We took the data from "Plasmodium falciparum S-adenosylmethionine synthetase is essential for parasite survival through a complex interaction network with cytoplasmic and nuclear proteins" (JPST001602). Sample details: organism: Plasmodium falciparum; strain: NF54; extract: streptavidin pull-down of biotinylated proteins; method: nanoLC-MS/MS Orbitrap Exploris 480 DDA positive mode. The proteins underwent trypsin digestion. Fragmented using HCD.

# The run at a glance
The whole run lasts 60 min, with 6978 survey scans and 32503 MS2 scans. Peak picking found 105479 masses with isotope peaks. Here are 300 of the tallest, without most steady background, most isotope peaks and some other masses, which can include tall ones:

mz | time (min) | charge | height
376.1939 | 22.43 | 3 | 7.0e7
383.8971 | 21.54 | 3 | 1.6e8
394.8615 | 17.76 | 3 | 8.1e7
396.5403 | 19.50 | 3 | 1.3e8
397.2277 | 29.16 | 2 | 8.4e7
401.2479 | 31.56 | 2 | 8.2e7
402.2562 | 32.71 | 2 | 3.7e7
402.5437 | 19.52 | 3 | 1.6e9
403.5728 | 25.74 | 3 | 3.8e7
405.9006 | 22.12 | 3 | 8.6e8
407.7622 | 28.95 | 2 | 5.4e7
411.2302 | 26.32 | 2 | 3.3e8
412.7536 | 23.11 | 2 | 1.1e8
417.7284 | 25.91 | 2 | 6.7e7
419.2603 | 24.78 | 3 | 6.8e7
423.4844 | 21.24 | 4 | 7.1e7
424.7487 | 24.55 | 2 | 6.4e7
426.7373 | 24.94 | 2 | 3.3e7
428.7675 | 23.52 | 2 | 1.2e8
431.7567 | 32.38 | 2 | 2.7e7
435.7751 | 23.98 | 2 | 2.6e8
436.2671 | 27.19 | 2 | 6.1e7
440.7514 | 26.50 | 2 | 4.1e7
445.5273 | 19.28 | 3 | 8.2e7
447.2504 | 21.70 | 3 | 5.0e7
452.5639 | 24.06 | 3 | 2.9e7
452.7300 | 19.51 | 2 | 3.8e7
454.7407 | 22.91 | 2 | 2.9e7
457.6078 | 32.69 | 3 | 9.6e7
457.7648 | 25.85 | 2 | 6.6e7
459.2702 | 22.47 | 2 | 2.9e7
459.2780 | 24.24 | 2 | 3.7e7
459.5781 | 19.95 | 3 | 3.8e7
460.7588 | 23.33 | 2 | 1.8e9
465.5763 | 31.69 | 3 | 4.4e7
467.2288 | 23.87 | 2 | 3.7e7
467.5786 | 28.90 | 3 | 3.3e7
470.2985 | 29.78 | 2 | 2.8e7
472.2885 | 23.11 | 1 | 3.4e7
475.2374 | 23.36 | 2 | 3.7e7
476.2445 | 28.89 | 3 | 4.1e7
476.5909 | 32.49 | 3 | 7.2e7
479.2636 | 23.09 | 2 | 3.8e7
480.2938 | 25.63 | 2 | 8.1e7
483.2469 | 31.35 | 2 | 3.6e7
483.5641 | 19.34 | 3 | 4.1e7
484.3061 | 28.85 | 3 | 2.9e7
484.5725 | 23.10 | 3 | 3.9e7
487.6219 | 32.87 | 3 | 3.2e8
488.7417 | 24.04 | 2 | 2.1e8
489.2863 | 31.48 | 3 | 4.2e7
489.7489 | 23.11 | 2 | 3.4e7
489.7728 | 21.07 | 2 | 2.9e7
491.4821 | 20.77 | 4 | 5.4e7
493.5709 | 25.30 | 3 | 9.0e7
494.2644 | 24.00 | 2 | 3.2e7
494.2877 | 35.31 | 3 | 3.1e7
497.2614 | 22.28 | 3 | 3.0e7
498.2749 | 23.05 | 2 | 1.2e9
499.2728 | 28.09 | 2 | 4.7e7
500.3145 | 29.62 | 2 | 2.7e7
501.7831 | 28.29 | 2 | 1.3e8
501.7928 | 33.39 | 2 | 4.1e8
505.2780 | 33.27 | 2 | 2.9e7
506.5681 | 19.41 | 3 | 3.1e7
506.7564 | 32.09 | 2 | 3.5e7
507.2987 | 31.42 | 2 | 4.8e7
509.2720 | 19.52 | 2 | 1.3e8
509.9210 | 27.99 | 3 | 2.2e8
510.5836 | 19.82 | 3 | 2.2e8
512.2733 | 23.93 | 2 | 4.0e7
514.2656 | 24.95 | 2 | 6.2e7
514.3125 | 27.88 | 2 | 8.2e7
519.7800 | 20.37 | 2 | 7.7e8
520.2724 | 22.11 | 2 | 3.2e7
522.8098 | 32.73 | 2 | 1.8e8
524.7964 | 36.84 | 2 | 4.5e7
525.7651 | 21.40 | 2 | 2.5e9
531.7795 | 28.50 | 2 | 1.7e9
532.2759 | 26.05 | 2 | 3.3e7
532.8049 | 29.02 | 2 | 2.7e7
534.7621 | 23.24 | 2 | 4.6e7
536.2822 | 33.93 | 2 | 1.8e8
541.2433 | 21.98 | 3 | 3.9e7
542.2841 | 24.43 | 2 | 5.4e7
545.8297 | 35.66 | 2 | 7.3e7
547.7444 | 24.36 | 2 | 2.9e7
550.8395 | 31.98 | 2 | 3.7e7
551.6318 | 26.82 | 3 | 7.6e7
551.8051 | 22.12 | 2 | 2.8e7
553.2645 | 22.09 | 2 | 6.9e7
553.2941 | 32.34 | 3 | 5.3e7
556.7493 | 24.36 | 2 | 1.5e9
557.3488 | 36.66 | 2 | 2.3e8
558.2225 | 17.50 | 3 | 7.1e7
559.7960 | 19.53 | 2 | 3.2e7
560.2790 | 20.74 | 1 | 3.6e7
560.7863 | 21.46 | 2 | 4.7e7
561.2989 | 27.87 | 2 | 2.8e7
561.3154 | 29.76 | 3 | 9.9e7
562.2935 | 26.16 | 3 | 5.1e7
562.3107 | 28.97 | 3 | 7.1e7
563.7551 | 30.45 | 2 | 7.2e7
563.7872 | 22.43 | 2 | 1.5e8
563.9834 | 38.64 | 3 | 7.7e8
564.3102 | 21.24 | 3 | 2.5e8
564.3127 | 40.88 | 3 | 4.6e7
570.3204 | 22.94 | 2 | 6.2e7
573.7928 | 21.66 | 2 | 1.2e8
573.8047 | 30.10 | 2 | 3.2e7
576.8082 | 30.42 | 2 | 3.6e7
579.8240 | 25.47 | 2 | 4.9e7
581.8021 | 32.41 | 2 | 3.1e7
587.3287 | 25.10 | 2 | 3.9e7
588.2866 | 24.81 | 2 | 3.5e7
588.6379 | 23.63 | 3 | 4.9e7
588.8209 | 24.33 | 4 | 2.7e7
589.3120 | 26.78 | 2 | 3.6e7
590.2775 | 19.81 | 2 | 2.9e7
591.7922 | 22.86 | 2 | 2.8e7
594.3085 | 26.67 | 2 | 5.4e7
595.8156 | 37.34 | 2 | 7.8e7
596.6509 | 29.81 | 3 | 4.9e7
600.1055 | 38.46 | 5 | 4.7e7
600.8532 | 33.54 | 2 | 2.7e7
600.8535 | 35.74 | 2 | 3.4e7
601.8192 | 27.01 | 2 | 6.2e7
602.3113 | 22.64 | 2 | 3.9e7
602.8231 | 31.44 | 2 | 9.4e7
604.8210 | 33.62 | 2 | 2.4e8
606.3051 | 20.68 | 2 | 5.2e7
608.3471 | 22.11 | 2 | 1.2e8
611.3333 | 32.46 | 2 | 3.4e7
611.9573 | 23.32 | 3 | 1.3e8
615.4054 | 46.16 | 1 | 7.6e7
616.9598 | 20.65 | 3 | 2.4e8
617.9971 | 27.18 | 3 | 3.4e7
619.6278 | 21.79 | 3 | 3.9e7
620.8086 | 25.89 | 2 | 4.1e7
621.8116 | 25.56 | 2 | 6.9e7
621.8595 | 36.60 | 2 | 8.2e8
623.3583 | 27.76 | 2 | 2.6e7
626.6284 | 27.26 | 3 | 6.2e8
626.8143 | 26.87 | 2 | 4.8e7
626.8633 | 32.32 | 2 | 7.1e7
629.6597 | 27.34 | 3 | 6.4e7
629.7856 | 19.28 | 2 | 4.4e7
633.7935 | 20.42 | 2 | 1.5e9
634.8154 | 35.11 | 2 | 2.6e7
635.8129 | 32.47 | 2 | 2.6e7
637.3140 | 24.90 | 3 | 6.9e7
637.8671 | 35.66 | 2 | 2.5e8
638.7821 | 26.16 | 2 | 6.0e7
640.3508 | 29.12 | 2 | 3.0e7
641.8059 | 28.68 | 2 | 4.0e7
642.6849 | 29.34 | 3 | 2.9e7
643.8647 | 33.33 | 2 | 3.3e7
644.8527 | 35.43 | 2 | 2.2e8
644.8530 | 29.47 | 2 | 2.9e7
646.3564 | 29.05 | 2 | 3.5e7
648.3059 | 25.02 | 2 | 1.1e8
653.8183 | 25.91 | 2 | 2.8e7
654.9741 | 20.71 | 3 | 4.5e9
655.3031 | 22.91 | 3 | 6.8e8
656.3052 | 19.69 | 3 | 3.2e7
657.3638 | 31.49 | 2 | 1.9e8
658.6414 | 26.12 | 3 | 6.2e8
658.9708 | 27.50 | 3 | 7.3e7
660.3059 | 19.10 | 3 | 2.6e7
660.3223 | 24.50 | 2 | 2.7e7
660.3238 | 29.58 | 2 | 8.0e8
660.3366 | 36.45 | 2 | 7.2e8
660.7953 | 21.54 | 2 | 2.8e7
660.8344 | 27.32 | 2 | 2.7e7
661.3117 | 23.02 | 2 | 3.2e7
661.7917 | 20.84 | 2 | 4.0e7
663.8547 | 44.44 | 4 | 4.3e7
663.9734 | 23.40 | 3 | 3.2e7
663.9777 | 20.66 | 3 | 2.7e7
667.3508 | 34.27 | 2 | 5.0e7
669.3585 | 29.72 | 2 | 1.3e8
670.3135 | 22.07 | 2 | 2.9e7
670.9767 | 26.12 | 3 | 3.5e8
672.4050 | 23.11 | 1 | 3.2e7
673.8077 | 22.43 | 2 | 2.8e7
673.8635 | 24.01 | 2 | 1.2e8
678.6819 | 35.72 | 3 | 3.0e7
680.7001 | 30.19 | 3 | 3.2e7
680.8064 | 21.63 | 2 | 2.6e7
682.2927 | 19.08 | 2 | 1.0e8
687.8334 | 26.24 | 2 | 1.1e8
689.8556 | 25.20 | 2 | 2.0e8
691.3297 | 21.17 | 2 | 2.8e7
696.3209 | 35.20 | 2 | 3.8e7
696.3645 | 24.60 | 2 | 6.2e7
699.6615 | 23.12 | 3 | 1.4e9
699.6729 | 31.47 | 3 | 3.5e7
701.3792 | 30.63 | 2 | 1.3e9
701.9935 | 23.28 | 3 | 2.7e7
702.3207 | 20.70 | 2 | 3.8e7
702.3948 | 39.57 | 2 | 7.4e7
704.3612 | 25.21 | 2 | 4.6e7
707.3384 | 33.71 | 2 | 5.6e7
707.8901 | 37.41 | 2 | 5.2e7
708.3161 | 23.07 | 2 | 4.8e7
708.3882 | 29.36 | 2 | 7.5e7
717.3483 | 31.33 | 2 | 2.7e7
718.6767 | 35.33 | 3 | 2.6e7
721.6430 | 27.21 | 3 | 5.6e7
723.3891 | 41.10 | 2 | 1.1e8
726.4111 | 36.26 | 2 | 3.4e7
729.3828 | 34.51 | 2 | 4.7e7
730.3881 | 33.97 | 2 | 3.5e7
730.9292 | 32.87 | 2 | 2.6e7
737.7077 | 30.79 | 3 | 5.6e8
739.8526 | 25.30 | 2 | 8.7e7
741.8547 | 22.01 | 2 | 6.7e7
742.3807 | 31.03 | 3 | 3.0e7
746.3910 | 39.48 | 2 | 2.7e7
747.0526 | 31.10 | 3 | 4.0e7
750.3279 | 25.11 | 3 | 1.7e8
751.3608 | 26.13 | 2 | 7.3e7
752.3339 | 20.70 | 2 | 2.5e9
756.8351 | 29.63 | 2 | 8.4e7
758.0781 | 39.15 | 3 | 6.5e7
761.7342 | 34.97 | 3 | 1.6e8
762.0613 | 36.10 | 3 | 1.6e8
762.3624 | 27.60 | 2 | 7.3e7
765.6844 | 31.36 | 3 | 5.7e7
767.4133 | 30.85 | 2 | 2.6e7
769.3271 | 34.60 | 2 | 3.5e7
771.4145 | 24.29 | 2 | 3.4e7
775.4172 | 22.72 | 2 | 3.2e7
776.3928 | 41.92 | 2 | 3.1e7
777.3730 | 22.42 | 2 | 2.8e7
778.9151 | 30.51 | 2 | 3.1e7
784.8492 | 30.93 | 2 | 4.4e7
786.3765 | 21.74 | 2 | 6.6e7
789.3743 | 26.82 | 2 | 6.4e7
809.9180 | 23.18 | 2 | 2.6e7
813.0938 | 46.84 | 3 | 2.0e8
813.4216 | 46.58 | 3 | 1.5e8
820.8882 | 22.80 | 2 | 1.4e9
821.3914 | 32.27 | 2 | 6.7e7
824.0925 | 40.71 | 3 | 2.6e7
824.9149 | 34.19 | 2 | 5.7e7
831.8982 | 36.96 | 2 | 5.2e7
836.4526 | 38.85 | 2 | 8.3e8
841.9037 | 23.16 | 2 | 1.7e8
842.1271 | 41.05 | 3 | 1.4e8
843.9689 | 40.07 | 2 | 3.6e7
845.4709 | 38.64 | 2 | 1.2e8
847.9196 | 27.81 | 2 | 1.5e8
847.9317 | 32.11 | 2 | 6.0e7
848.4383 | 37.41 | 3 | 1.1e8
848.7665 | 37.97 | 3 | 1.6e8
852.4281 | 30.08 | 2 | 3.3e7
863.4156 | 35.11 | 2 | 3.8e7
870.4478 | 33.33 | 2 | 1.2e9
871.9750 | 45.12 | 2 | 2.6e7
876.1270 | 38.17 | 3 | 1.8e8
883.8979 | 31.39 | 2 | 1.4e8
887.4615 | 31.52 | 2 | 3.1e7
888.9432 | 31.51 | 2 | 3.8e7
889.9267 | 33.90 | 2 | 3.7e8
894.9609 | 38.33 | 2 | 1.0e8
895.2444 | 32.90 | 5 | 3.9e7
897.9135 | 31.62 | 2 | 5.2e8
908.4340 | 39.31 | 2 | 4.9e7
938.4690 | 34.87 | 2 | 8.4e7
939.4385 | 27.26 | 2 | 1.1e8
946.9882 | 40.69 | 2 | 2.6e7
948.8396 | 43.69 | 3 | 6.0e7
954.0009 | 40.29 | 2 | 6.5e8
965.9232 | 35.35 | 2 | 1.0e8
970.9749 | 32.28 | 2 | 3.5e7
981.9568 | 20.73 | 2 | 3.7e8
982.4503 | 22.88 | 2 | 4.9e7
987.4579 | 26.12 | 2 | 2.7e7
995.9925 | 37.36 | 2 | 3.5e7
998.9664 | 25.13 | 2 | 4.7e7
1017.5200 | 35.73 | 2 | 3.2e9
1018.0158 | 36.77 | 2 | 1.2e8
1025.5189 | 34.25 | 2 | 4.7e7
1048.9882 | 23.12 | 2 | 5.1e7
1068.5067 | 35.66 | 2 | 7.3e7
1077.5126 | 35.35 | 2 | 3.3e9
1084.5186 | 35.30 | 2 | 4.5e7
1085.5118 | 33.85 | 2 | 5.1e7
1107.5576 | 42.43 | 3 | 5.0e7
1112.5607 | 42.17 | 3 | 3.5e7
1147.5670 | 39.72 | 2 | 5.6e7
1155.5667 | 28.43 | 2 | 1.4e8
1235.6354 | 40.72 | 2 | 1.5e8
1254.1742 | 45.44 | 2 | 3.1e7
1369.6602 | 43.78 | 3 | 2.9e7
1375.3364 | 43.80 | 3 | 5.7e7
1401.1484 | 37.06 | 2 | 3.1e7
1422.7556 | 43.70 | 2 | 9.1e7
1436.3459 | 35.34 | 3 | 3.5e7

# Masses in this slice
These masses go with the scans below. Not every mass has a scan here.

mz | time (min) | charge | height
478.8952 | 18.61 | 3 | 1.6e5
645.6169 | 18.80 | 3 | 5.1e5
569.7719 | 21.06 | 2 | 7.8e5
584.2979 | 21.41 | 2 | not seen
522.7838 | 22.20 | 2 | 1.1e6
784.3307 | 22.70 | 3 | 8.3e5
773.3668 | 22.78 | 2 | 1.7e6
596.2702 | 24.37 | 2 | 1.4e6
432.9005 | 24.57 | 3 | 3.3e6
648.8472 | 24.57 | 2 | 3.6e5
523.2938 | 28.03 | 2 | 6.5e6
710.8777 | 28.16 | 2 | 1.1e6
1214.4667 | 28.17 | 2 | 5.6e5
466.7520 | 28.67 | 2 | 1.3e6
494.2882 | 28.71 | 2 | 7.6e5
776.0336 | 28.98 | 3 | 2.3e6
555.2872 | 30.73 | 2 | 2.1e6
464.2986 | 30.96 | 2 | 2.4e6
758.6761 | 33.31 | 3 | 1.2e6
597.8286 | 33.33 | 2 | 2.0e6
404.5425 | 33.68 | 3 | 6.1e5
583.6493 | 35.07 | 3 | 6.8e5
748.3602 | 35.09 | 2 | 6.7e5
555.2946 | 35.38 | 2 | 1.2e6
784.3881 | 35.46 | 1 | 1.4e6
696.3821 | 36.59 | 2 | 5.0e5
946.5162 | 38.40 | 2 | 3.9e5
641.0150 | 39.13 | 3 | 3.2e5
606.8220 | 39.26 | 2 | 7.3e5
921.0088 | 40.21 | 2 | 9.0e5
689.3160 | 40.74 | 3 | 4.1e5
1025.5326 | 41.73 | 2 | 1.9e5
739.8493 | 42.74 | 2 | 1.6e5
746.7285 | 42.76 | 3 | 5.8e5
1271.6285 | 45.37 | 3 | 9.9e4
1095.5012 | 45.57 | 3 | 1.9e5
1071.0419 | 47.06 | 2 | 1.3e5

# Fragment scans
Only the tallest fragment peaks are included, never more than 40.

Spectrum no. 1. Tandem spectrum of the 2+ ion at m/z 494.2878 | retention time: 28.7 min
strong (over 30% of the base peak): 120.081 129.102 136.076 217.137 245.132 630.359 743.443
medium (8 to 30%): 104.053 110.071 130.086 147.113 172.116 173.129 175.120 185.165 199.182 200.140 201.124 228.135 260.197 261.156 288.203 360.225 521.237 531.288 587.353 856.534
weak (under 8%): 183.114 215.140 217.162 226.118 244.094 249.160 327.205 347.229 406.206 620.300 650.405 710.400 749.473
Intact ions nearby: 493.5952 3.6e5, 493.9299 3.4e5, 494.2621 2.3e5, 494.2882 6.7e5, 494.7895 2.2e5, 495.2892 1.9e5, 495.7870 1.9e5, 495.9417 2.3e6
Possible sequences:
#1 MIIVNEIR (prob. 0.99)
Annotated peaks: 104.053 [imm(M)]; 175.120 [y1]; 217.137 [a2]; 244.094 [int(NE)]; 245.132 [b2]; 288.203 [y2]; 327.205 [int(IVN)]; 531.288 [y4]; 630.359 [y5]; 743.443 [y6]; 856.534 [y7]

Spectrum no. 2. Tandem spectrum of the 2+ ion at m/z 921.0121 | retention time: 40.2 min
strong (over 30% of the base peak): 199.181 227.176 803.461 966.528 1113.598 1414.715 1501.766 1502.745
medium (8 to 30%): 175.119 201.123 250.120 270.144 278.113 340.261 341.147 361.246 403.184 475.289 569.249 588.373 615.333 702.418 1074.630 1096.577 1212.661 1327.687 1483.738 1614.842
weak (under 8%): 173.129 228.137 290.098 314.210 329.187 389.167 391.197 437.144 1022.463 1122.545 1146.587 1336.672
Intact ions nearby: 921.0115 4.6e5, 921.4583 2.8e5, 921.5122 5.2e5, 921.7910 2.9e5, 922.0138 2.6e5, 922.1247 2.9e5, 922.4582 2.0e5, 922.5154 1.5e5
Possible sequences:
#1 LLLSSDVFYTNLNTLK (prob. 0.99)
Annotated peaks: 173.129 [int(LS-CO)]; 199.181 [a2]; 201.123 [int(LS)]; 227.176 [b2]; 228.137 [int(NL)]; 290.098 [int(SSD)]; 314.210 [int(LLS)]; 340.261 [b3]; 361.246 [y3]; 389.167 [int(SSDV)]; 403.184 [int(LSSD)]; 475.289 [y4]; 588.373 [y5]; 702.418 [y6]; 803.461 [y7]; 966.528 [y8]; 1096.577 [y9-NH3]; 1113.598 [y9]; 1212.661 [y10]; 1327.687 [y11]; 1414.715 [y12]; 1483.738 [y13-H2O]; 1501.766 [y13]; 1614.842 [y14]

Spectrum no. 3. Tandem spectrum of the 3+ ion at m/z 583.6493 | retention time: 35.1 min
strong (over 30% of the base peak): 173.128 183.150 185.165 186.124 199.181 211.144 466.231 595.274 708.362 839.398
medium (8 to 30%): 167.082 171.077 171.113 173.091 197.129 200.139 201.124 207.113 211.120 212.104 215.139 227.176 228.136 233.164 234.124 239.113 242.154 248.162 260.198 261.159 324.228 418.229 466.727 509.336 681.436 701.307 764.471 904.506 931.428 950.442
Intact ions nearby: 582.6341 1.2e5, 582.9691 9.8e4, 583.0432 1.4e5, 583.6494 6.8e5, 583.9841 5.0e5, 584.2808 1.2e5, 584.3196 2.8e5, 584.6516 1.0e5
Possible sequences:
#1 GKPIITATQMLESMTK (prob. 0.99)
Annotated peaks: 186.124 [b2]; 248.162 [y2]; 324.228 [int(PII)]; 466.231 [y4]; 509.336 [b5]; 595.274 [y5]; 681.436 [b7]; 708.362 [y6]; 764.471 [b8-H2O]; 839.398 [y7]; 950.442 [y8-NH3]

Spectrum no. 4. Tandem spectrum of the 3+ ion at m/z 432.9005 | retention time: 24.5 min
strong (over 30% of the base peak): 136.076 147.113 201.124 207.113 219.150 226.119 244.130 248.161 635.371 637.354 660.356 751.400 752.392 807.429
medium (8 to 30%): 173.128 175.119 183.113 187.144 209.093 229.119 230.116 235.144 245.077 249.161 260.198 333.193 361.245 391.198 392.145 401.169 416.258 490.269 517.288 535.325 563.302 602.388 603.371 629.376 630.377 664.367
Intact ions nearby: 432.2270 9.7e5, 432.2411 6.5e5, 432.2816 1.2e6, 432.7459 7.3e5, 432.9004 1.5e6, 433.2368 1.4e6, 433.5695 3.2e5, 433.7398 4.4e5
Possible sequences:
#1 FVDKFPSDTIK (prob. 0.99)
Annotated peaks: 147.113 [y1]; 219.150 [a2]; 260.198 [y2]; 361.245 [y3]; 391.198 [int(DKF)]; 401.169 [int(PSDT)]; 490.269 [b4]; 563.302 [y5]; 660.356 [y6]; 807.429 [y7]

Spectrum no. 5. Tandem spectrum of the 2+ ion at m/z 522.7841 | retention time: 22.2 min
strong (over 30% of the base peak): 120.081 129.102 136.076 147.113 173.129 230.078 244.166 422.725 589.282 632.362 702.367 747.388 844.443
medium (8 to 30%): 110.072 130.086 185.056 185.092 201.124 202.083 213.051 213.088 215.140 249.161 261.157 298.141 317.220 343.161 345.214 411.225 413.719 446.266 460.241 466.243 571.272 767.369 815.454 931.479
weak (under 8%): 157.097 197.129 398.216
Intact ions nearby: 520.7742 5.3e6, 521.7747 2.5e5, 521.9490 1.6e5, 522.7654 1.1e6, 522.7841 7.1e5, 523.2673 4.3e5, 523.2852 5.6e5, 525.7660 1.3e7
Possible sequences:
#1 ISPDSVEGIK (prob. 0.99)
Annotated peaks: 129.102 [y1-H2O]; 130.086 [y1-NH3]; 147.113 [y1]; 157.097 [int(SP-CO)]; 173.129 [a2]; 185.092 [int(SP)]; 201.124 [b2]; 213.088 [int(PD)]; 317.220 [y3]; 413.719 [y8-H2O 2+]; 422.725 [y8 2+]; 446.266 [y4]; 466.243 [y9 2+]; 632.362 [y6]; 747.388 [y7]; 844.443 [y8]; 931.479 [y9]
Likely interfering peptide: DNLIEDTPK [z=2] - 230.078 [b2]; 244.166 [y2]; 343.161 [b3]; 345.214 [y3]; 460.241 [y4]; 589.282 [y5]; 702.367 [y6]; 815.454 [y7]

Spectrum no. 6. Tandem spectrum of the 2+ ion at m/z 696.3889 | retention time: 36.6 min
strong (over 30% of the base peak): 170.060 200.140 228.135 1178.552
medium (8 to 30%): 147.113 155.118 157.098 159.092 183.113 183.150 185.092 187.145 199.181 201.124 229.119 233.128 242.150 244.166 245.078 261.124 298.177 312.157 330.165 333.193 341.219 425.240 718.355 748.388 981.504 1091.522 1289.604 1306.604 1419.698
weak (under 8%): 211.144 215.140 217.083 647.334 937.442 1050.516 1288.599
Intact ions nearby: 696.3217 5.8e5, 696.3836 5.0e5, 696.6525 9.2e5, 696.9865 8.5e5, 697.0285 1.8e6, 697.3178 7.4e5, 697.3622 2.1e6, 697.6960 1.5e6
Possible sequences:
#1 SPLLGFQELYPK (prob. 0.90)
Annotated peaks: 147.113 [y1]; 157.098 [a2]; 185.092 [b2]; 244.166 [y2]; 298.177 [b3]; 981.504 [y8]
Likely interfering peptide: NIIDTILQSDDITDEQKK [z=3] - 228.135 [b2]; 341.219 [b3]; 647.334 [y5]; 748.388 [y6]; 1091.522 [y9]; 1178.552 [y10]; 1419.698 [y12]

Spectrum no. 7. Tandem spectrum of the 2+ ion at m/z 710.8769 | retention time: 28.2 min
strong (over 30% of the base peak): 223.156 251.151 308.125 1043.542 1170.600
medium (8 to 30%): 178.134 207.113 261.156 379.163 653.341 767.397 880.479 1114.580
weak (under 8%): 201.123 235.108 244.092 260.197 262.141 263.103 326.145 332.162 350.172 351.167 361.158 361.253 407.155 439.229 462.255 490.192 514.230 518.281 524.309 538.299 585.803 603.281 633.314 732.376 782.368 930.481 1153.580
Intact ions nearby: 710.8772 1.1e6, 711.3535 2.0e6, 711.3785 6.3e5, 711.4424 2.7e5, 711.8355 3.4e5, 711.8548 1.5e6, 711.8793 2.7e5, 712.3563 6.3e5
Possible sequences:
#1 HIPNNLVDELEK (prob. 0.90)
Annotated peaks: 223.156 [a2]; 251.151 [b2]; 326.145 [int(PNN)]; 439.229 [int(IPNN)]; 518.281 [y4]; 538.299 [int(PNNLV)]; 585.803 [y10 2+]; 633.314 [y5]; 732.376 [y6]; 1153.580 [y10-NH3]; 1170.600 [y10]

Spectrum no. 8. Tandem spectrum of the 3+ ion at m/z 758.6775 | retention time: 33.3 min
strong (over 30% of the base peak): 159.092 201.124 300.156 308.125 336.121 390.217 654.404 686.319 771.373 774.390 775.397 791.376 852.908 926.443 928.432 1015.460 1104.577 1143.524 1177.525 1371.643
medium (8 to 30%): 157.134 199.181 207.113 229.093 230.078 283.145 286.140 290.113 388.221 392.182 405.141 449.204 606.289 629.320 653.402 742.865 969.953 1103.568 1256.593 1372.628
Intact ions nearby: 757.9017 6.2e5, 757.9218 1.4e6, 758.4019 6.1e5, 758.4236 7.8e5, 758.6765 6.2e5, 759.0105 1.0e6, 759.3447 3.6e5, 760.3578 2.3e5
Possible sequences:
#1 N(deam)GYSFYGIDLQSHGQSEGWK (prob. 0.95)
Annotated peaks: 159.092 [imm(W)]; 286.140 [int(GID)]; 308.125 [a3]; 336.121 [b3]; 390.217 [y3]; 405.141 [b4-H2O]; 449.204 [int(YGID)]; 606.289 [y5]; 686.319 [y12 2+]; 742.865 [y13 2+]; 771.373 [y14 2+]; 791.376 [y7]; 852.908 [y15 2+]; 926.443 [y16 2+]; 928.432 [y8]; 969.953 [y17 2+]; 1015.460 [y9]; 1143.524 [y10]; 1256.593 [y11]; 1371.643 [y12]

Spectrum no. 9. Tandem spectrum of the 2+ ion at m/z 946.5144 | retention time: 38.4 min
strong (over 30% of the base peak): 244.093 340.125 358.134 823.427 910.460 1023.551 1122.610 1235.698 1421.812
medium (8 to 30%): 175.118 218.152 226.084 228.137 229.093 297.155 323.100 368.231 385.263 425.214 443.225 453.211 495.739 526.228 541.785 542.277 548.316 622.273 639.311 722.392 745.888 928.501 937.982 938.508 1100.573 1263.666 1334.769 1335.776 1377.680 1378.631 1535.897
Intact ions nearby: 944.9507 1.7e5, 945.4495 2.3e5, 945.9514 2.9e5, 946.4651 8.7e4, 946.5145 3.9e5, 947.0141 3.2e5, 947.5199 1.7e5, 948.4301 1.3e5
Possible sequences:
#1 ENNISVLVLSTSSYPLR (prob. 0.99)
Annotated peaks: 175.118 [y1]; 226.084 [b2-H2O]; 229.093 [int(NN)]; 244.093 [b2]; 340.125 [b3-H2O]; 358.134 [b3]; 368.231 [y3-NH3]; 385.263 [y3]; 453.211 [b4-H2O]; 548.316 [y4]; 639.311 [b6-H2O]; 722.392 [y6]; 823.427 [y7]; 910.460 [y8]; 937.982 [prec-NH3 2+]; 1023.551 [y9]; 1122.610 [y10]; 1235.698 [y11]; 1334.769 [y12]; 1421.812 [y13]

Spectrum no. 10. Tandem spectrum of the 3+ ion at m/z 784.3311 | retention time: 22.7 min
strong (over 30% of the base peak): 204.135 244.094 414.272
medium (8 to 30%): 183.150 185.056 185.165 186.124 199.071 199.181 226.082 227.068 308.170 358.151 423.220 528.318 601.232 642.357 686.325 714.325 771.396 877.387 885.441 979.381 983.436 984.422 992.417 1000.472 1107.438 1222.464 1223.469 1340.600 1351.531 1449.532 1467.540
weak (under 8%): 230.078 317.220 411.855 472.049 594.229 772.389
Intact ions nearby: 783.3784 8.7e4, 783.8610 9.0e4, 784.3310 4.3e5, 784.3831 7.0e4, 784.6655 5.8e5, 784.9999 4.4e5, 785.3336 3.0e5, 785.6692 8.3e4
Possible sequences:
#1 DQYGHLYDDDEDNENNPIGK (prob. 0.99)
Annotated peaks: 186.124 [y2-H2O]; 204.135 [y2]; 226.082 [b2-H2O]; 227.068 [b2-NH3]; 230.078 [int(DN)]; 244.094 [b2]; 308.170 [int(GHL)]; 317.220 [y3]; 358.151 [int(YGH)]; 414.272 [y4]; 528.318 [y5]; 601.232 [b5]; 642.357 [y6]; 686.325 [a6]; 714.325 [b6]; 771.396 [y7]; 877.387 [b7]; 885.441 [y8]; 983.436 [y9-NH3]; 992.417 [b8]; 1000.472 [y9]; 1107.438 [b9]; 1222.464 [b10]; 1223.469 [b10 13C]; 1351.531 [b11]; 1449.532 [b12-NH3]

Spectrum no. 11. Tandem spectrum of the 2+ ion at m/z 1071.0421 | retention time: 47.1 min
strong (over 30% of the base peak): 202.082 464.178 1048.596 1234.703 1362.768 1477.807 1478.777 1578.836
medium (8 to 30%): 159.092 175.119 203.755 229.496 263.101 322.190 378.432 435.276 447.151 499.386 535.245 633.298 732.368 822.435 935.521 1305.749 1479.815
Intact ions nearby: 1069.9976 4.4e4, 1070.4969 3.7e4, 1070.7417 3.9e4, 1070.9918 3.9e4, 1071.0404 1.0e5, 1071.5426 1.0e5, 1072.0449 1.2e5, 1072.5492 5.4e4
Possible sequences:
#1 SNFDVTN(deam)GASVLLC(cam)NILFR (prob. 0.90)
Annotated peaks: 175.119 [y1]; 202.082 [b2]; 322.190 [y2]; 435.276 [y3]; 447.151 [b4-NH3]; 464.178 [b4]; 822.435 [y6]; 935.521 [y7]; 1048.596 [y8]; 1234.703 [y10]; 1305.749 [y11]; 1362.768 [y12]; 1477.807 [y13]; 1578.836 [y14]

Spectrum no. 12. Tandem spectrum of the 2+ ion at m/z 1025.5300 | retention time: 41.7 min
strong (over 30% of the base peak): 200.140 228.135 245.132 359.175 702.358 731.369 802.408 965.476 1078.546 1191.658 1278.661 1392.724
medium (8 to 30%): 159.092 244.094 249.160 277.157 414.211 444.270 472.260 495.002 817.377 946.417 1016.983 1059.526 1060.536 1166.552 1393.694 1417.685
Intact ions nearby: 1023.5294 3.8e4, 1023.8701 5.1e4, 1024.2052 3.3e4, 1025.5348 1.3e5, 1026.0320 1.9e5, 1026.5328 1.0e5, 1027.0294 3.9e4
Possible sequences:
#1 LMNLWNSLIYANNN(deam)GAIK (prob. 0.65)
#2 LMNLWNSLIYANN(deam)NGAIK (prob. 0.20)
#3 LMNLWNSLIYAN(deam)NNGAIK (prob. 0.15)
The fragments leave the site open.
Annotated peaks for the leading candidate: 159.092 [imm(W)]; 200.140 [int(NL-CO)]; 228.135 [int(NL)]; 244.094 [int(N(deam)GA)]; 245.132 [b2]; 249.160 [int(IY-CO)]; 277.157 [int(IY)]; 359.175 [b3]; 414.211 [int(NLW)]; 472.260 [b4]; 731.369 [y7]; 802.408 [y8]; 965.476 [y9]; 1078.546 [y10]; 1191.658 [y11]; 1278.661 [y12]; 1392.724 [y13]

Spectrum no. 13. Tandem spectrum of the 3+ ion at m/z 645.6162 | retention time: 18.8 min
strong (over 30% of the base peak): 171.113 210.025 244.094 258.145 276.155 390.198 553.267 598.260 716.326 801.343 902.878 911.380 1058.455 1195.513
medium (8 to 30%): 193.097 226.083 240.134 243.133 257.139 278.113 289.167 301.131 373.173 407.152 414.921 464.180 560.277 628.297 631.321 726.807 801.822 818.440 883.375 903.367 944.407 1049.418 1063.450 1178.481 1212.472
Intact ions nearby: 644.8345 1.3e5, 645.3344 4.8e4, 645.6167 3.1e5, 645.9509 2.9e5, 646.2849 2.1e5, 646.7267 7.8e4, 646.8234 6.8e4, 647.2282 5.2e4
Possible sequences:
#1 IGYNEYHNNNYYNEK (prob. 0.99)
Annotated peaks: 171.113 [b2]; 226.083 [int(NE-H2O)]; 244.094 [int(NE)]; 258.145 [y2-H2O]; 276.155 [y2]; 278.113 [int(YN)]; 301.131 [int(YH)]; 373.173 [y3-NH3]; 390.198 [y3]; 464.180 [int(GYNE)]; 553.267 [y4]; 598.260 [y9 2+]; 716.326 [y5]; 801.343 [y12 2+]; 911.380 [y14 2+]; 944.407 [y7]; 1058.455 [y8]; 1178.481 [y9-NH3]; 1195.513 [y9]

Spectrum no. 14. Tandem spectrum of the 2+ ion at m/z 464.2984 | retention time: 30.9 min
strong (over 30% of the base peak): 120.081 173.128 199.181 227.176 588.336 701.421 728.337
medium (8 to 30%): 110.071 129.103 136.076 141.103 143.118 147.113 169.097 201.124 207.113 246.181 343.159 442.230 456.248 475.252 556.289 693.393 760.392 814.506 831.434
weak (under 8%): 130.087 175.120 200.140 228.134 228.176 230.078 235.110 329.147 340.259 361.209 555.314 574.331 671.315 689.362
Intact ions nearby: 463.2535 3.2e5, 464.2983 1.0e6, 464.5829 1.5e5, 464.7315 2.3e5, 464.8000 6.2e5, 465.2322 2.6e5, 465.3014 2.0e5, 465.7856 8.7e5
Possible sequences:
#1 LLILNDVK (prob. 0.99)
Annotated peaks: 129.103 [y1-H2O]; 130.087 [y1-NH3]; 147.113 [y1]; 199.181 [a2]; 200.140 [int(LN-CO)]; 227.176 [b2]; 228.134 [int(LN)]; 230.078 [int(ND)]; 246.181 [y2]; 329.147 [int(NDV)]; 340.259 [b3]; 343.159 [int(LND)]; 361.209 [y3]; 442.230 [int(LNDV)]; 456.248 [int(ILND)]; 475.252 [y4]; 588.336 [y5]; 701.421 [y6]; 814.506 [y7]

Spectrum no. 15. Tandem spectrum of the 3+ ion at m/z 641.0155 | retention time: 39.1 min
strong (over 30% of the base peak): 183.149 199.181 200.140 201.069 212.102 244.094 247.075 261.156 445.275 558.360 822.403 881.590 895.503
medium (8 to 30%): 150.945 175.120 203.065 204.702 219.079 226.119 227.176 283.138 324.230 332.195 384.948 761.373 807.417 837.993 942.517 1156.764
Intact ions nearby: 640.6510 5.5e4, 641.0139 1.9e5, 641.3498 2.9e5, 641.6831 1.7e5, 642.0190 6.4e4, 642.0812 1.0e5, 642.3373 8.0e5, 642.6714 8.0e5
Possible sequences:
#1 MDNEQFFKPIIILANK (prob. 0.99)
Annotated peaks: 199.181 [int(II-CO)]; 219.079 [a2]; 227.176 [int(II)]; 244.094 [int(NE)]; 247.075 [b2]; 261.156 [y2]; 324.230 [int(PII)]; 332.195 [y3]; 445.275 [y4]; 558.360 [y5]; 837.993 [y14 2+]; 881.590 [y8]; 895.503 [y15 2+]; 1156.764 [y10]

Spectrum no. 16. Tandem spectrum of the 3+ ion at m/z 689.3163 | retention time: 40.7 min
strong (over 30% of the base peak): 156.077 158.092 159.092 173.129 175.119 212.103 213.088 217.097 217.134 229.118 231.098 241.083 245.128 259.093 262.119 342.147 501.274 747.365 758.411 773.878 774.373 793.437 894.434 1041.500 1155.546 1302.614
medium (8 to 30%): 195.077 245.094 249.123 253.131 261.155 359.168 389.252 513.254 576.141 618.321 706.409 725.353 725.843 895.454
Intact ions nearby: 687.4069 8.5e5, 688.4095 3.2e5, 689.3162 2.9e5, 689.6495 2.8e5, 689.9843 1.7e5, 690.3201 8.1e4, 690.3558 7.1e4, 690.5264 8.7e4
Possible sequences:
#1 EEFNPFFNFFENDKNK (prob. 0.99)
Annotated peaks: 231.098 [a2]; 241.083 [b2-H2O]; 259.093 [b2]; 261.155 [y2]; 389.252 [y3]; 618.321 [y5]; 725.353 [y11 2+]; 747.365 [y6]; 773.878 [y12 2+]; 774.373 [y12 2+ 13C]; 894.434 [y7]; 1041.500 [y8]; 1155.546 [y9]; 1302.614 [y10]

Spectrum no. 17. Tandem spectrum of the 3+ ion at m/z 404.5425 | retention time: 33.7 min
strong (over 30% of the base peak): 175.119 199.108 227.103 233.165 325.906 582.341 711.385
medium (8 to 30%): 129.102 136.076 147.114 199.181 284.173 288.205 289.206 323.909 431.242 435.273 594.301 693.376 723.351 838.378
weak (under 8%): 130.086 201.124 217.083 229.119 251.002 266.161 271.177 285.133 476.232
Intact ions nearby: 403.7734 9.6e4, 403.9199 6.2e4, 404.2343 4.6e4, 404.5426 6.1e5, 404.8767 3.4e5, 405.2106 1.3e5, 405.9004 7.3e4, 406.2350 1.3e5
Possible sequences:
#1 FLLDEYFHK (prob. 0.99)
Annotated peaks: 129.102 [y1-H2O]; 130.086 [y1-NH3]; 136.076 [imm(Y)]; 147.114 [y1]; 233.165 [a2]; 266.161 [y2-H2O]; 284.173 [y2]; 431.242 [y3]; 476.232 [y7 2+]; 594.301 [y4]; 723.351 [y5]; 838.378 [y6]

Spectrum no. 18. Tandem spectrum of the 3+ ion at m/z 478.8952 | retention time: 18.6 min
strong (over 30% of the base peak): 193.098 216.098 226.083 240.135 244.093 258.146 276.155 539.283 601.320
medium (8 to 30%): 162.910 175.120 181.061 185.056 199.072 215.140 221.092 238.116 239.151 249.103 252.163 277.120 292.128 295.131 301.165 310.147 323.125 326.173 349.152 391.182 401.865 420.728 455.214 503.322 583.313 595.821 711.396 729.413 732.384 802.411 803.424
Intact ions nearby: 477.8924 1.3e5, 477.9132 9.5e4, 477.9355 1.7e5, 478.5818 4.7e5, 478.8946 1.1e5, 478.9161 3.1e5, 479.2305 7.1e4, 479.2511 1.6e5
Possible sequences: no peptide assigned

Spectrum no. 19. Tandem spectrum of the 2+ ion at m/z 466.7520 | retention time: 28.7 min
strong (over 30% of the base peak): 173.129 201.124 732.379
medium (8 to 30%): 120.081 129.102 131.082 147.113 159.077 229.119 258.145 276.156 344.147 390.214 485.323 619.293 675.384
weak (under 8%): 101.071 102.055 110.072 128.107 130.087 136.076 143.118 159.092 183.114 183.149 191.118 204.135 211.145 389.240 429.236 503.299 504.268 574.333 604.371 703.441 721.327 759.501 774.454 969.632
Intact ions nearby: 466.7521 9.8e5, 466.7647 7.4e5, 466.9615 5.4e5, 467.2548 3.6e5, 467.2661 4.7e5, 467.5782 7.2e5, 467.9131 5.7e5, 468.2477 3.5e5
Possible sequences:
#1 SILDDIEK (prob. 0.98)
Annotated peaks: 102.055 [imm(E)]; 129.102 [y1-H2O]; 130.087 [y1-NH3]; 147.113 [y1]; 173.129 [a2]; 183.114 [b2-H2O]; 201.124 [b2]; 229.119 [int(LD)]; 258.145 [y2-H2O]; 276.156 [y2]; 344.147 [int(LDD)]; 389.240 [y3]; 429.236 [b4]; 504.268 [y4]; 619.293 [y5]; 732.379 [y6]

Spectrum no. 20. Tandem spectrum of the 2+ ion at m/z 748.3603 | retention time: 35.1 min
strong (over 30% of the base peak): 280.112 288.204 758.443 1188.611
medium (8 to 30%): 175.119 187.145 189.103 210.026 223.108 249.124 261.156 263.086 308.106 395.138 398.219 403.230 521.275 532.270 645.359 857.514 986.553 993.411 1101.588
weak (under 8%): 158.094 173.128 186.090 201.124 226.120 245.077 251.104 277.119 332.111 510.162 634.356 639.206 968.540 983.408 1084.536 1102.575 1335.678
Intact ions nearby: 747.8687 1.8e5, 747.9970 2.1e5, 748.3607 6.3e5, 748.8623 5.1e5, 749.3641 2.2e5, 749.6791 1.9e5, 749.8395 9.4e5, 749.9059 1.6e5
Possible sequences:
#1 C(cam)FSDEVIIEDLR (prob. 0.99)
Annotated peaks: 158.094 [y1-NH3]; 175.119 [y1]; 245.077 [int(DE)]; 280.112 [a2]; 288.204 [y2]; 308.106 [b2]; 332.111 [int(SDE)]; 395.138 [b3]; 403.230 [y3]; 510.162 [b4]; 532.270 [y4]; 639.206 [b5]; 645.359 [y5]; 758.443 [y6]; 857.514 [y7]; 968.540 [y8-H2O]; 986.553 [y8]; 1084.536 [y9-NH3]; 1101.588 [y9]; 1188.611 [y10]; 1335.678 [y11]

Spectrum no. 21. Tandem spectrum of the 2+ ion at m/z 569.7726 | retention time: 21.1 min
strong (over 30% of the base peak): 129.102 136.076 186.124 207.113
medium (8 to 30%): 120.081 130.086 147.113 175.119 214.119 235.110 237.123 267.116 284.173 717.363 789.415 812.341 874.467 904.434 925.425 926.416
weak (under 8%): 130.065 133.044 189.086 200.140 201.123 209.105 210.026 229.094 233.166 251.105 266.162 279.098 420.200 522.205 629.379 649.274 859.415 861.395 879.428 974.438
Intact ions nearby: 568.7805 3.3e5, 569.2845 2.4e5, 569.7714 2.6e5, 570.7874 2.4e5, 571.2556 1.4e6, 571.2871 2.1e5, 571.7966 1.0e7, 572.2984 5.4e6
Possible sequences:
#1 AYDC(cam)FVVHK (prob. 0.99)
Annotated peaks: 120.081 [imm(F)]; 129.102 [y1-H2O]; 130.086 [y1-NH3]; 133.044 [imm(C(cam))]; 136.076 [imm(Y)]; 147.113 [y1]; 207.113 [a2]; 235.110 [b2]; 251.105 [int(YD-CO)]; 266.162 [y2-H2O]; 279.098 [int(YD)]; 284.173 [y2]; 522.205 [int(DC(cam)FV)]; 629.379 [y5]; 789.415 [y6]; 904.434 [y7]; 974.438 [b8-H2O]

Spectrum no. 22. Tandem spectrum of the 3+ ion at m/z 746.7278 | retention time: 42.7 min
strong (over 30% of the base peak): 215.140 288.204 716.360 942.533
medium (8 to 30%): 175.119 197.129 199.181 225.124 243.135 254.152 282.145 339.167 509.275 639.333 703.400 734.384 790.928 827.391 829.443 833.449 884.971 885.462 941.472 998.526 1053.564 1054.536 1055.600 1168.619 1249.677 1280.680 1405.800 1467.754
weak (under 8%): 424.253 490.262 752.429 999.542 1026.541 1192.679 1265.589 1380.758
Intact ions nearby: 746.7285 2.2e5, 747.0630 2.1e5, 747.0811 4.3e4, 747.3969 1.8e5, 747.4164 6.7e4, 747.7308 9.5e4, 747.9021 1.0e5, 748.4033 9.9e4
Possible sequences:
#1 ELGGLGMLSMGHILIPESDLR (prob. 0.99)
Annotated peaks: 175.119 [y1]; 215.140 [a2]; 225.124 [b2-H2O]; 243.135 [b2]; 282.145 [b3-H2O]; 288.204 [y2]; 339.167 [b4-H2O]; 490.262 [y4]; 509.275 [b6-H2O]; 716.360 [y6]; 734.384 [y13 2+]; 790.928 [y14 2+]; 829.443 [y7]; 884.971 [y16 2+]; 942.533 [y8]; 998.526 [y19 2+]; 1055.600 [y9]; 1192.679 [y10]; 1249.677 [y11]; 1380.758 [y12]; 1467.754 [y13]

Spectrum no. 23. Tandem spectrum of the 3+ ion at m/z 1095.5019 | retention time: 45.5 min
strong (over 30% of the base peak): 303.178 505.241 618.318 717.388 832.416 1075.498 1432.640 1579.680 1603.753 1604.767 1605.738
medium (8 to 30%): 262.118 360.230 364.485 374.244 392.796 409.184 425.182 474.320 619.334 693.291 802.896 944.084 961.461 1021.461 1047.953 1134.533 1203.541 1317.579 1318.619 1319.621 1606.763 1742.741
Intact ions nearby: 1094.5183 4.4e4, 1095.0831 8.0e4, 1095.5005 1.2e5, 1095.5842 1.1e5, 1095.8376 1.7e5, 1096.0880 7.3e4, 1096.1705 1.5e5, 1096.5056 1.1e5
Possible sequences:
#1 NVNSYDLTNIFNFYFDNQNEDVISDQR (prob. 0.99)
Annotated peaks: 262.118 [int(FN)]; 303.178 [y2]; 409.184 [int(FNF)]; 425.182 [int(NFY)]; 505.241 [y4]; 618.318 [y5]; 693.291 [b6]; 717.388 [y6]; 832.416 [y7]; 961.461 [y8]; 1021.461 [b9]; 1075.498 [y9]; 1134.533 [b10]; 1203.541 [y10]; 1317.579 [y11]; 1432.640 [y12]; 1579.680 [y13]; 1742.741 [y14]

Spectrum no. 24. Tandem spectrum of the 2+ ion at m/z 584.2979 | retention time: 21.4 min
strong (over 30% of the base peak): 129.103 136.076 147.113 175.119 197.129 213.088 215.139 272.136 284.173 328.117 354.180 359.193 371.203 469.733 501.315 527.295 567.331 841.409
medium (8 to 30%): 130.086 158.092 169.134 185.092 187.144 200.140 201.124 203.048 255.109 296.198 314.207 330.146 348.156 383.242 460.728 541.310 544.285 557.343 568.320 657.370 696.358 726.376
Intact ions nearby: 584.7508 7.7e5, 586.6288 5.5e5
Possible sequences: unidentified

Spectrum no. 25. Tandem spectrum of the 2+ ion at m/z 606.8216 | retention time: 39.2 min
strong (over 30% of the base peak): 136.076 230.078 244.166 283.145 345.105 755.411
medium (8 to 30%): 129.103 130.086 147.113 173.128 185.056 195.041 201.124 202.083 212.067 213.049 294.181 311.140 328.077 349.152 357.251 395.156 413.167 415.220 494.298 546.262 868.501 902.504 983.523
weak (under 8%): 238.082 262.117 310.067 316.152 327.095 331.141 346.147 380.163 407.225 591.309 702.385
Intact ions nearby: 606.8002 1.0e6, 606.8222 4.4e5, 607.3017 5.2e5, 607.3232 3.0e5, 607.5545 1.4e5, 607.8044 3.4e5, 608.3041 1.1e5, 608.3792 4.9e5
Possible sequences:
#1 YFSLDVMLPK (prob. 0.99)
Annotated peaks: 129.103 [y1-H2O]; 130.086 [y1-NH3]; 136.076 [imm(Y)]; 147.113 [y1]; 173.128 [int(SL-CO)]; 201.124 [int(SL)]; 244.166 [y2]; 283.145 [a2]; 294.181 [y5 2+]; 311.140 [b2]; 316.152 [int(SLD)]; 357.251 [y3]; 380.163 [b3-H2O]; 415.220 [int(SLDV)]; 702.385 [y6]; 902.504 [y8]
Likely interfering peptide: DNDLFNSLFK [z=2] - 230.078 [b2]; 345.105 [b3]; 494.298 [y4]; 755.411 [y6]; 983.523 [y8]

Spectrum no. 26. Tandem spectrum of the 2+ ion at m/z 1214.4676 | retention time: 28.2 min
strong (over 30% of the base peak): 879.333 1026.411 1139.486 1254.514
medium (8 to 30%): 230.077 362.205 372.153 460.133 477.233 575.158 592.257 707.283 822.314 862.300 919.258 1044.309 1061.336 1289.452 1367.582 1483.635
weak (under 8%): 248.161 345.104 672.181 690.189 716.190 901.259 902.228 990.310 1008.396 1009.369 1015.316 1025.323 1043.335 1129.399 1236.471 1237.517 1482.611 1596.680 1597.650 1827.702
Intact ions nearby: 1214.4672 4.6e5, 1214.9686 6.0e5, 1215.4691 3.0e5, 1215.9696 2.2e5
Possible sequences:
#1 AAGGDDDDDNDIDLFGDDDDNTK (prob. 0.99)
Annotated peaks: 230.077 [int(DN)]; 248.161 [y2]; 345.104 [int(DDN)]; 362.205 [y3]; 372.153 [b5]; 460.133 [int(DDDN)]; 477.233 [y4]; 592.257 [y5]; 707.283 [y6]; 822.314 [y7]; 862.300 [y8-NH3]; 879.333 [y8]; 1008.396 [y9-H2O]; 1009.369 [y9-NH3]; 1026.411 [y9]; 1043.335 [b11-H2O]; 1044.309 [b11-NH3]; 1061.336 [b11]; 1139.486 [y10]; 1254.514 [y11]; 1289.452 [b13]; 1367.582 [y12]; 1482.611 [y13]; 1596.680 [y14]

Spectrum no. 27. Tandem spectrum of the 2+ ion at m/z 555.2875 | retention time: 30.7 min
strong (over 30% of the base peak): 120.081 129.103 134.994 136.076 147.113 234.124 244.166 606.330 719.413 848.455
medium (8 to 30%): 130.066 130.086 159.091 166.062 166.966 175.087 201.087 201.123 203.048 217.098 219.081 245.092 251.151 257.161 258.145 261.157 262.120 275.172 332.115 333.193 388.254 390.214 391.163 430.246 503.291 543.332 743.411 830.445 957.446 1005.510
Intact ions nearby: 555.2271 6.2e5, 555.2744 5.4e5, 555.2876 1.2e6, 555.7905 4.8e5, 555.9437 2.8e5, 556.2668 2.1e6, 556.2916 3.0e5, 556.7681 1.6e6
Possible sequences:
#1 NFEISMLQK (prob. 0.99)
Annotated peaks: 120.081 [imm(F)]; 129.103 [y1-H2O]; 130.086 [y1-NH3]; 147.113 [y1]; 201.123 [int(IS)]; 219.081 [int(SM)]; 234.124 [a2]; 245.092 [b2-NH3]; 257.161 [y2-H2O]; 258.145 [y2-NH3]; 262.120 [b2]; 275.172 [y2]; 388.254 [y3]; 391.163 [b3]; 606.330 [y5]; 719.413 [y6]; 830.445 [y7-H2O]; 848.455 [y7]

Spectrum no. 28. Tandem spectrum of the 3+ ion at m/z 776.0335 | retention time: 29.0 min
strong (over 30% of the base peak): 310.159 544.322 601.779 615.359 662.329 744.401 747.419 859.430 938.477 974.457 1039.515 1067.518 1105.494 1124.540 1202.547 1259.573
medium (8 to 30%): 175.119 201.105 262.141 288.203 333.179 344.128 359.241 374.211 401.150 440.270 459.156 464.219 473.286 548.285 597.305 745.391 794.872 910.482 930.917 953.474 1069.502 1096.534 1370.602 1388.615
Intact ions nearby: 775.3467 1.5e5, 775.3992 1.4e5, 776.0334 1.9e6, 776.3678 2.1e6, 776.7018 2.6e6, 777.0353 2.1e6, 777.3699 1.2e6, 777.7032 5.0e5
Possible sequences:
#1 YRVENLYEGPMDDEAANAIR (prob. 0.99)
Annotated peaks: 175.119 [y1]; 288.203 [y2]; 344.128 [int(PMD)]; 359.241 [y3]; 401.150 [int(GPMD)]; 459.156 [int(PMDD)]; 473.286 [y4]; 544.322 [y5]; 548.285 [b4]; 601.779 [y11 2+]; 615.359 [y6]; 662.329 [b5]; 744.401 [y7]; 859.430 [y8]; 910.482 [a7]; 938.477 [b7]; 974.457 [y9]; 1067.518 [b8]; 1105.494 [y10]; 1124.540 [b9]; 1202.547 [y11]; 1259.573 [y12]; 1370.602 [y13-H2O]; 1388.615 [y13]

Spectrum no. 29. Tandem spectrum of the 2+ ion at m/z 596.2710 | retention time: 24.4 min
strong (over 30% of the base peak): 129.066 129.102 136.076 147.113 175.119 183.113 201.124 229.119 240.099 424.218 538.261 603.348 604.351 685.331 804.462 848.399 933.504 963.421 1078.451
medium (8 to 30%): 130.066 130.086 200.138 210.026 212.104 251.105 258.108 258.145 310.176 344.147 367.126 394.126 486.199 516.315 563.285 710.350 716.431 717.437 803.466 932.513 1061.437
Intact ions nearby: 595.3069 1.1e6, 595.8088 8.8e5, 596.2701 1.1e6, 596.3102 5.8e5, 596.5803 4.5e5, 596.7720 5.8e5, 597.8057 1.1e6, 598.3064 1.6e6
Possible sequences:
#1 IDDYFNNYK (prob. 0.99)
Annotated peaks: 129.102 [y1-H2O]; 130.086 [y1-NH3]; 136.076 [imm(Y)]; 147.113 [y1]; 201.124 [a2]; 229.119 [b2]; 310.176 [y2]; 344.147 [b3]; 394.126 [int(DDY)]; 424.218 [y3]; 538.261 [y4]; 685.331 [y5]; 848.399 [y6]; 963.421 [y7]; 1061.437 [y8-NH3]; 1078.451 [y8]
Likely interfering peptide: EQESISVLER [z=2] - 175.119 [y1]; 258.108 [b2]; 516.315 [y4]; 603.348 [y5]; 716.431 [y6]; 803.466 [y7]

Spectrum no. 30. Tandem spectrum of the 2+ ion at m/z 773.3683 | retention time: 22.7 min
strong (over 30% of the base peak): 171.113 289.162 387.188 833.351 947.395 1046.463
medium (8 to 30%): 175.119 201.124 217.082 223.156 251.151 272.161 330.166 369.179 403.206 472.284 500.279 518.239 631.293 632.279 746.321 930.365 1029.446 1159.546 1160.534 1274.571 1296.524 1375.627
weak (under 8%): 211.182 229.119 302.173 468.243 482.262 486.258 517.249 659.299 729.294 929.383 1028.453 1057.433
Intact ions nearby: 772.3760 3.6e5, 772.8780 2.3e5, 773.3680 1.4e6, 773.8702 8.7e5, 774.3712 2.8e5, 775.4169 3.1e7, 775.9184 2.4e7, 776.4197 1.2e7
Possible sequences:
#1 GITDIVNSN(deam)NNNNR (prob. 0.60)
#2 GITDIVNSNN(deam)NNNR (prob. 0.20)
#3 GITDIVNSNNN(deam)NNR (prob. 0.10)
#4 GITDIVNSNNNN(deam)NR (prob. 0.10)
The fragments leave the site open.
Annotated peaks for the leading candidate: 171.113 [b2]; 175.119 [y1]; 201.124 [int(DI-CO)]; 217.082 [int(TD)]; 229.119 [int(DI)]; 272.161 [b3]; 289.162 [y2]; 330.166 [int(ITD)]; 369.179 [b4-H2O]; 387.188 [b4]; 403.206 [y3]; 482.262 [b5-H2O]; 517.249 [y4]; 631.293 [y5]; 729.294 [y6-NH3]; 746.321 [y6]; 833.351 [y7]; 929.383 [y8-H2O]; 930.365 [y8-NH3]; 947.395 [y8]; 1028.453 [y9-H2O]; 1029.446 [y9-NH3]; 1046.463 [y9]; 1159.546 [y10]; 1274.571 [y11]; 1375.627 [y12]

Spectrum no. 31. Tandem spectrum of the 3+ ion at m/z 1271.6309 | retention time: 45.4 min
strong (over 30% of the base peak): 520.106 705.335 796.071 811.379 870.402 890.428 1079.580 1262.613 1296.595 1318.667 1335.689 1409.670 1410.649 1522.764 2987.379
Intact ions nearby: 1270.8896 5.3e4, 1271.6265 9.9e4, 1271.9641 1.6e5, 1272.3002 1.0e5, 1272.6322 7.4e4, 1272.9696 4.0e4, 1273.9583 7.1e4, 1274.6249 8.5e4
Possible sequences:
#1 EDILDHFPNTNILQEIENNDLQQYDNNLSIIK (prob. 0.60)
#2 other (prob. 0.40)
Annotated peaks: 705.335 [b12 2+]; 870.402 [b7]; 890.428 [b15 2+]; 1079.580 [y9]; 1296.595 [b11]; 1318.667 [y11-NH3]; 1335.689 [y11]; 1409.670 [b12]; 1522.764 [b13]

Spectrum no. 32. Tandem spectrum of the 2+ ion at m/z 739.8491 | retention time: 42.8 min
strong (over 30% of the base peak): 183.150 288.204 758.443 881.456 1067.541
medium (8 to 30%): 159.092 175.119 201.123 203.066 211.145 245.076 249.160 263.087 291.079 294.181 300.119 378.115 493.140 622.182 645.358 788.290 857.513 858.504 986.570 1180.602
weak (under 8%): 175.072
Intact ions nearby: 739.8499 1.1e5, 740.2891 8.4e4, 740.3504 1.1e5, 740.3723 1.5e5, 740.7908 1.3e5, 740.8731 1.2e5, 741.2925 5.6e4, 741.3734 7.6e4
Against scan 20, the neutral mass is about 17.02 Da lighter. Shared peaks include scan 20's y1, y2, y5, y6 and y7. Moved by the same mass: scan 20's b2 to 291.079, b3 to 378.115, b4 to 493.140, b5 to 622.182.
Possible sequences:
#1 C(pyrocam)FSDEVIIEDLR (prob. 0.75)
#2 other (prob. 0.25)
Annotated peaks: 175.119 [y1]; 263.087 [a2]; 288.204 [y2]; 291.079 [b2]; 378.115 [b3]; 493.140 [b4]; 622.182 [b5]; 645.358 [y5]; 758.443 [y6]; 857.513 [y7]

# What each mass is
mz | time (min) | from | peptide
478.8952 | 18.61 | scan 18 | not assigned
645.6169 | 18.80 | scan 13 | IGYNEYHNNNYYNEK
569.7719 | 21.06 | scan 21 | AYDC(cam)FVVHK
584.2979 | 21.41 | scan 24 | not assigned
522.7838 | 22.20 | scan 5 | ISPDSVEGIK
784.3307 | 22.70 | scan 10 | DQYGHLYDDDEDNENNPIGK
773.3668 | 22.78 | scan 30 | GITDIVNSN(deam)NNNNR (site uncertain)
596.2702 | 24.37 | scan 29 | IDDYFNNYK
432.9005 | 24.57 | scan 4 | FVDKFPSDTIK
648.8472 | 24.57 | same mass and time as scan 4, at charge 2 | FVDKFPSDTIK
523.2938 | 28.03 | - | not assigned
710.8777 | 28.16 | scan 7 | HIPNNLVDELEK
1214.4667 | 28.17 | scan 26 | AAGGDDDDDNDIDLFGDDDDNTK
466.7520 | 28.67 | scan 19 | SILDDIEK
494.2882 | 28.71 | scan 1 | MIIVNEIR
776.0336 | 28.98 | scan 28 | YRVENLYEGPMDDEAANAIR
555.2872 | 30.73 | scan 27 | NFEISMLQK
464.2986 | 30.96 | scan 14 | LLILNDVK
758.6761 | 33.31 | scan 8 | N(deam)GYSFYGIDLQSHGQSEGWK
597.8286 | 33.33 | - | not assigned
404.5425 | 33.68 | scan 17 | FLLDEYFHK
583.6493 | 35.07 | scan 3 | GKPIITATQMLESMTK
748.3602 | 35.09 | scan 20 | C(cam)FSDEVIIEDLR
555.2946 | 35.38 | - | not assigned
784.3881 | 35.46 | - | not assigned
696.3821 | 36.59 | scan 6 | SPLLGFQELYPK
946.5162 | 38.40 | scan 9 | ENNISVLVLSTSSYPLR
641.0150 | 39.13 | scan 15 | MDNEQFFKPIIILANK
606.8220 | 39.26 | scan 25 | YFSLDVMLPK
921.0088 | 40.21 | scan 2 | LLLSSDVFYTNLNTLK
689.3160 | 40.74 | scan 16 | EEFNPFFNFFENDKNK
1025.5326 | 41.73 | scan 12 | LMNLWNSLIYANNN(deam)GAIK (site uncertain)
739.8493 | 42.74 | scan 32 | C(pyrocam)FSDEVIIEDLR (uncertain)
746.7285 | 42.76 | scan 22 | ELGGLGMLSMGHILIPESDLR
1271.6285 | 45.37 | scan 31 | EDILDHFPNTNILQEIENNDLQQYDNNLSIIK (uncertain)
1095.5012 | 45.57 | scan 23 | NVNSYDLTNIFNFYFDNQNEDVISDQR
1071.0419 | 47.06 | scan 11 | SNFDVTN(deam)GASVLLC(cam)NILFR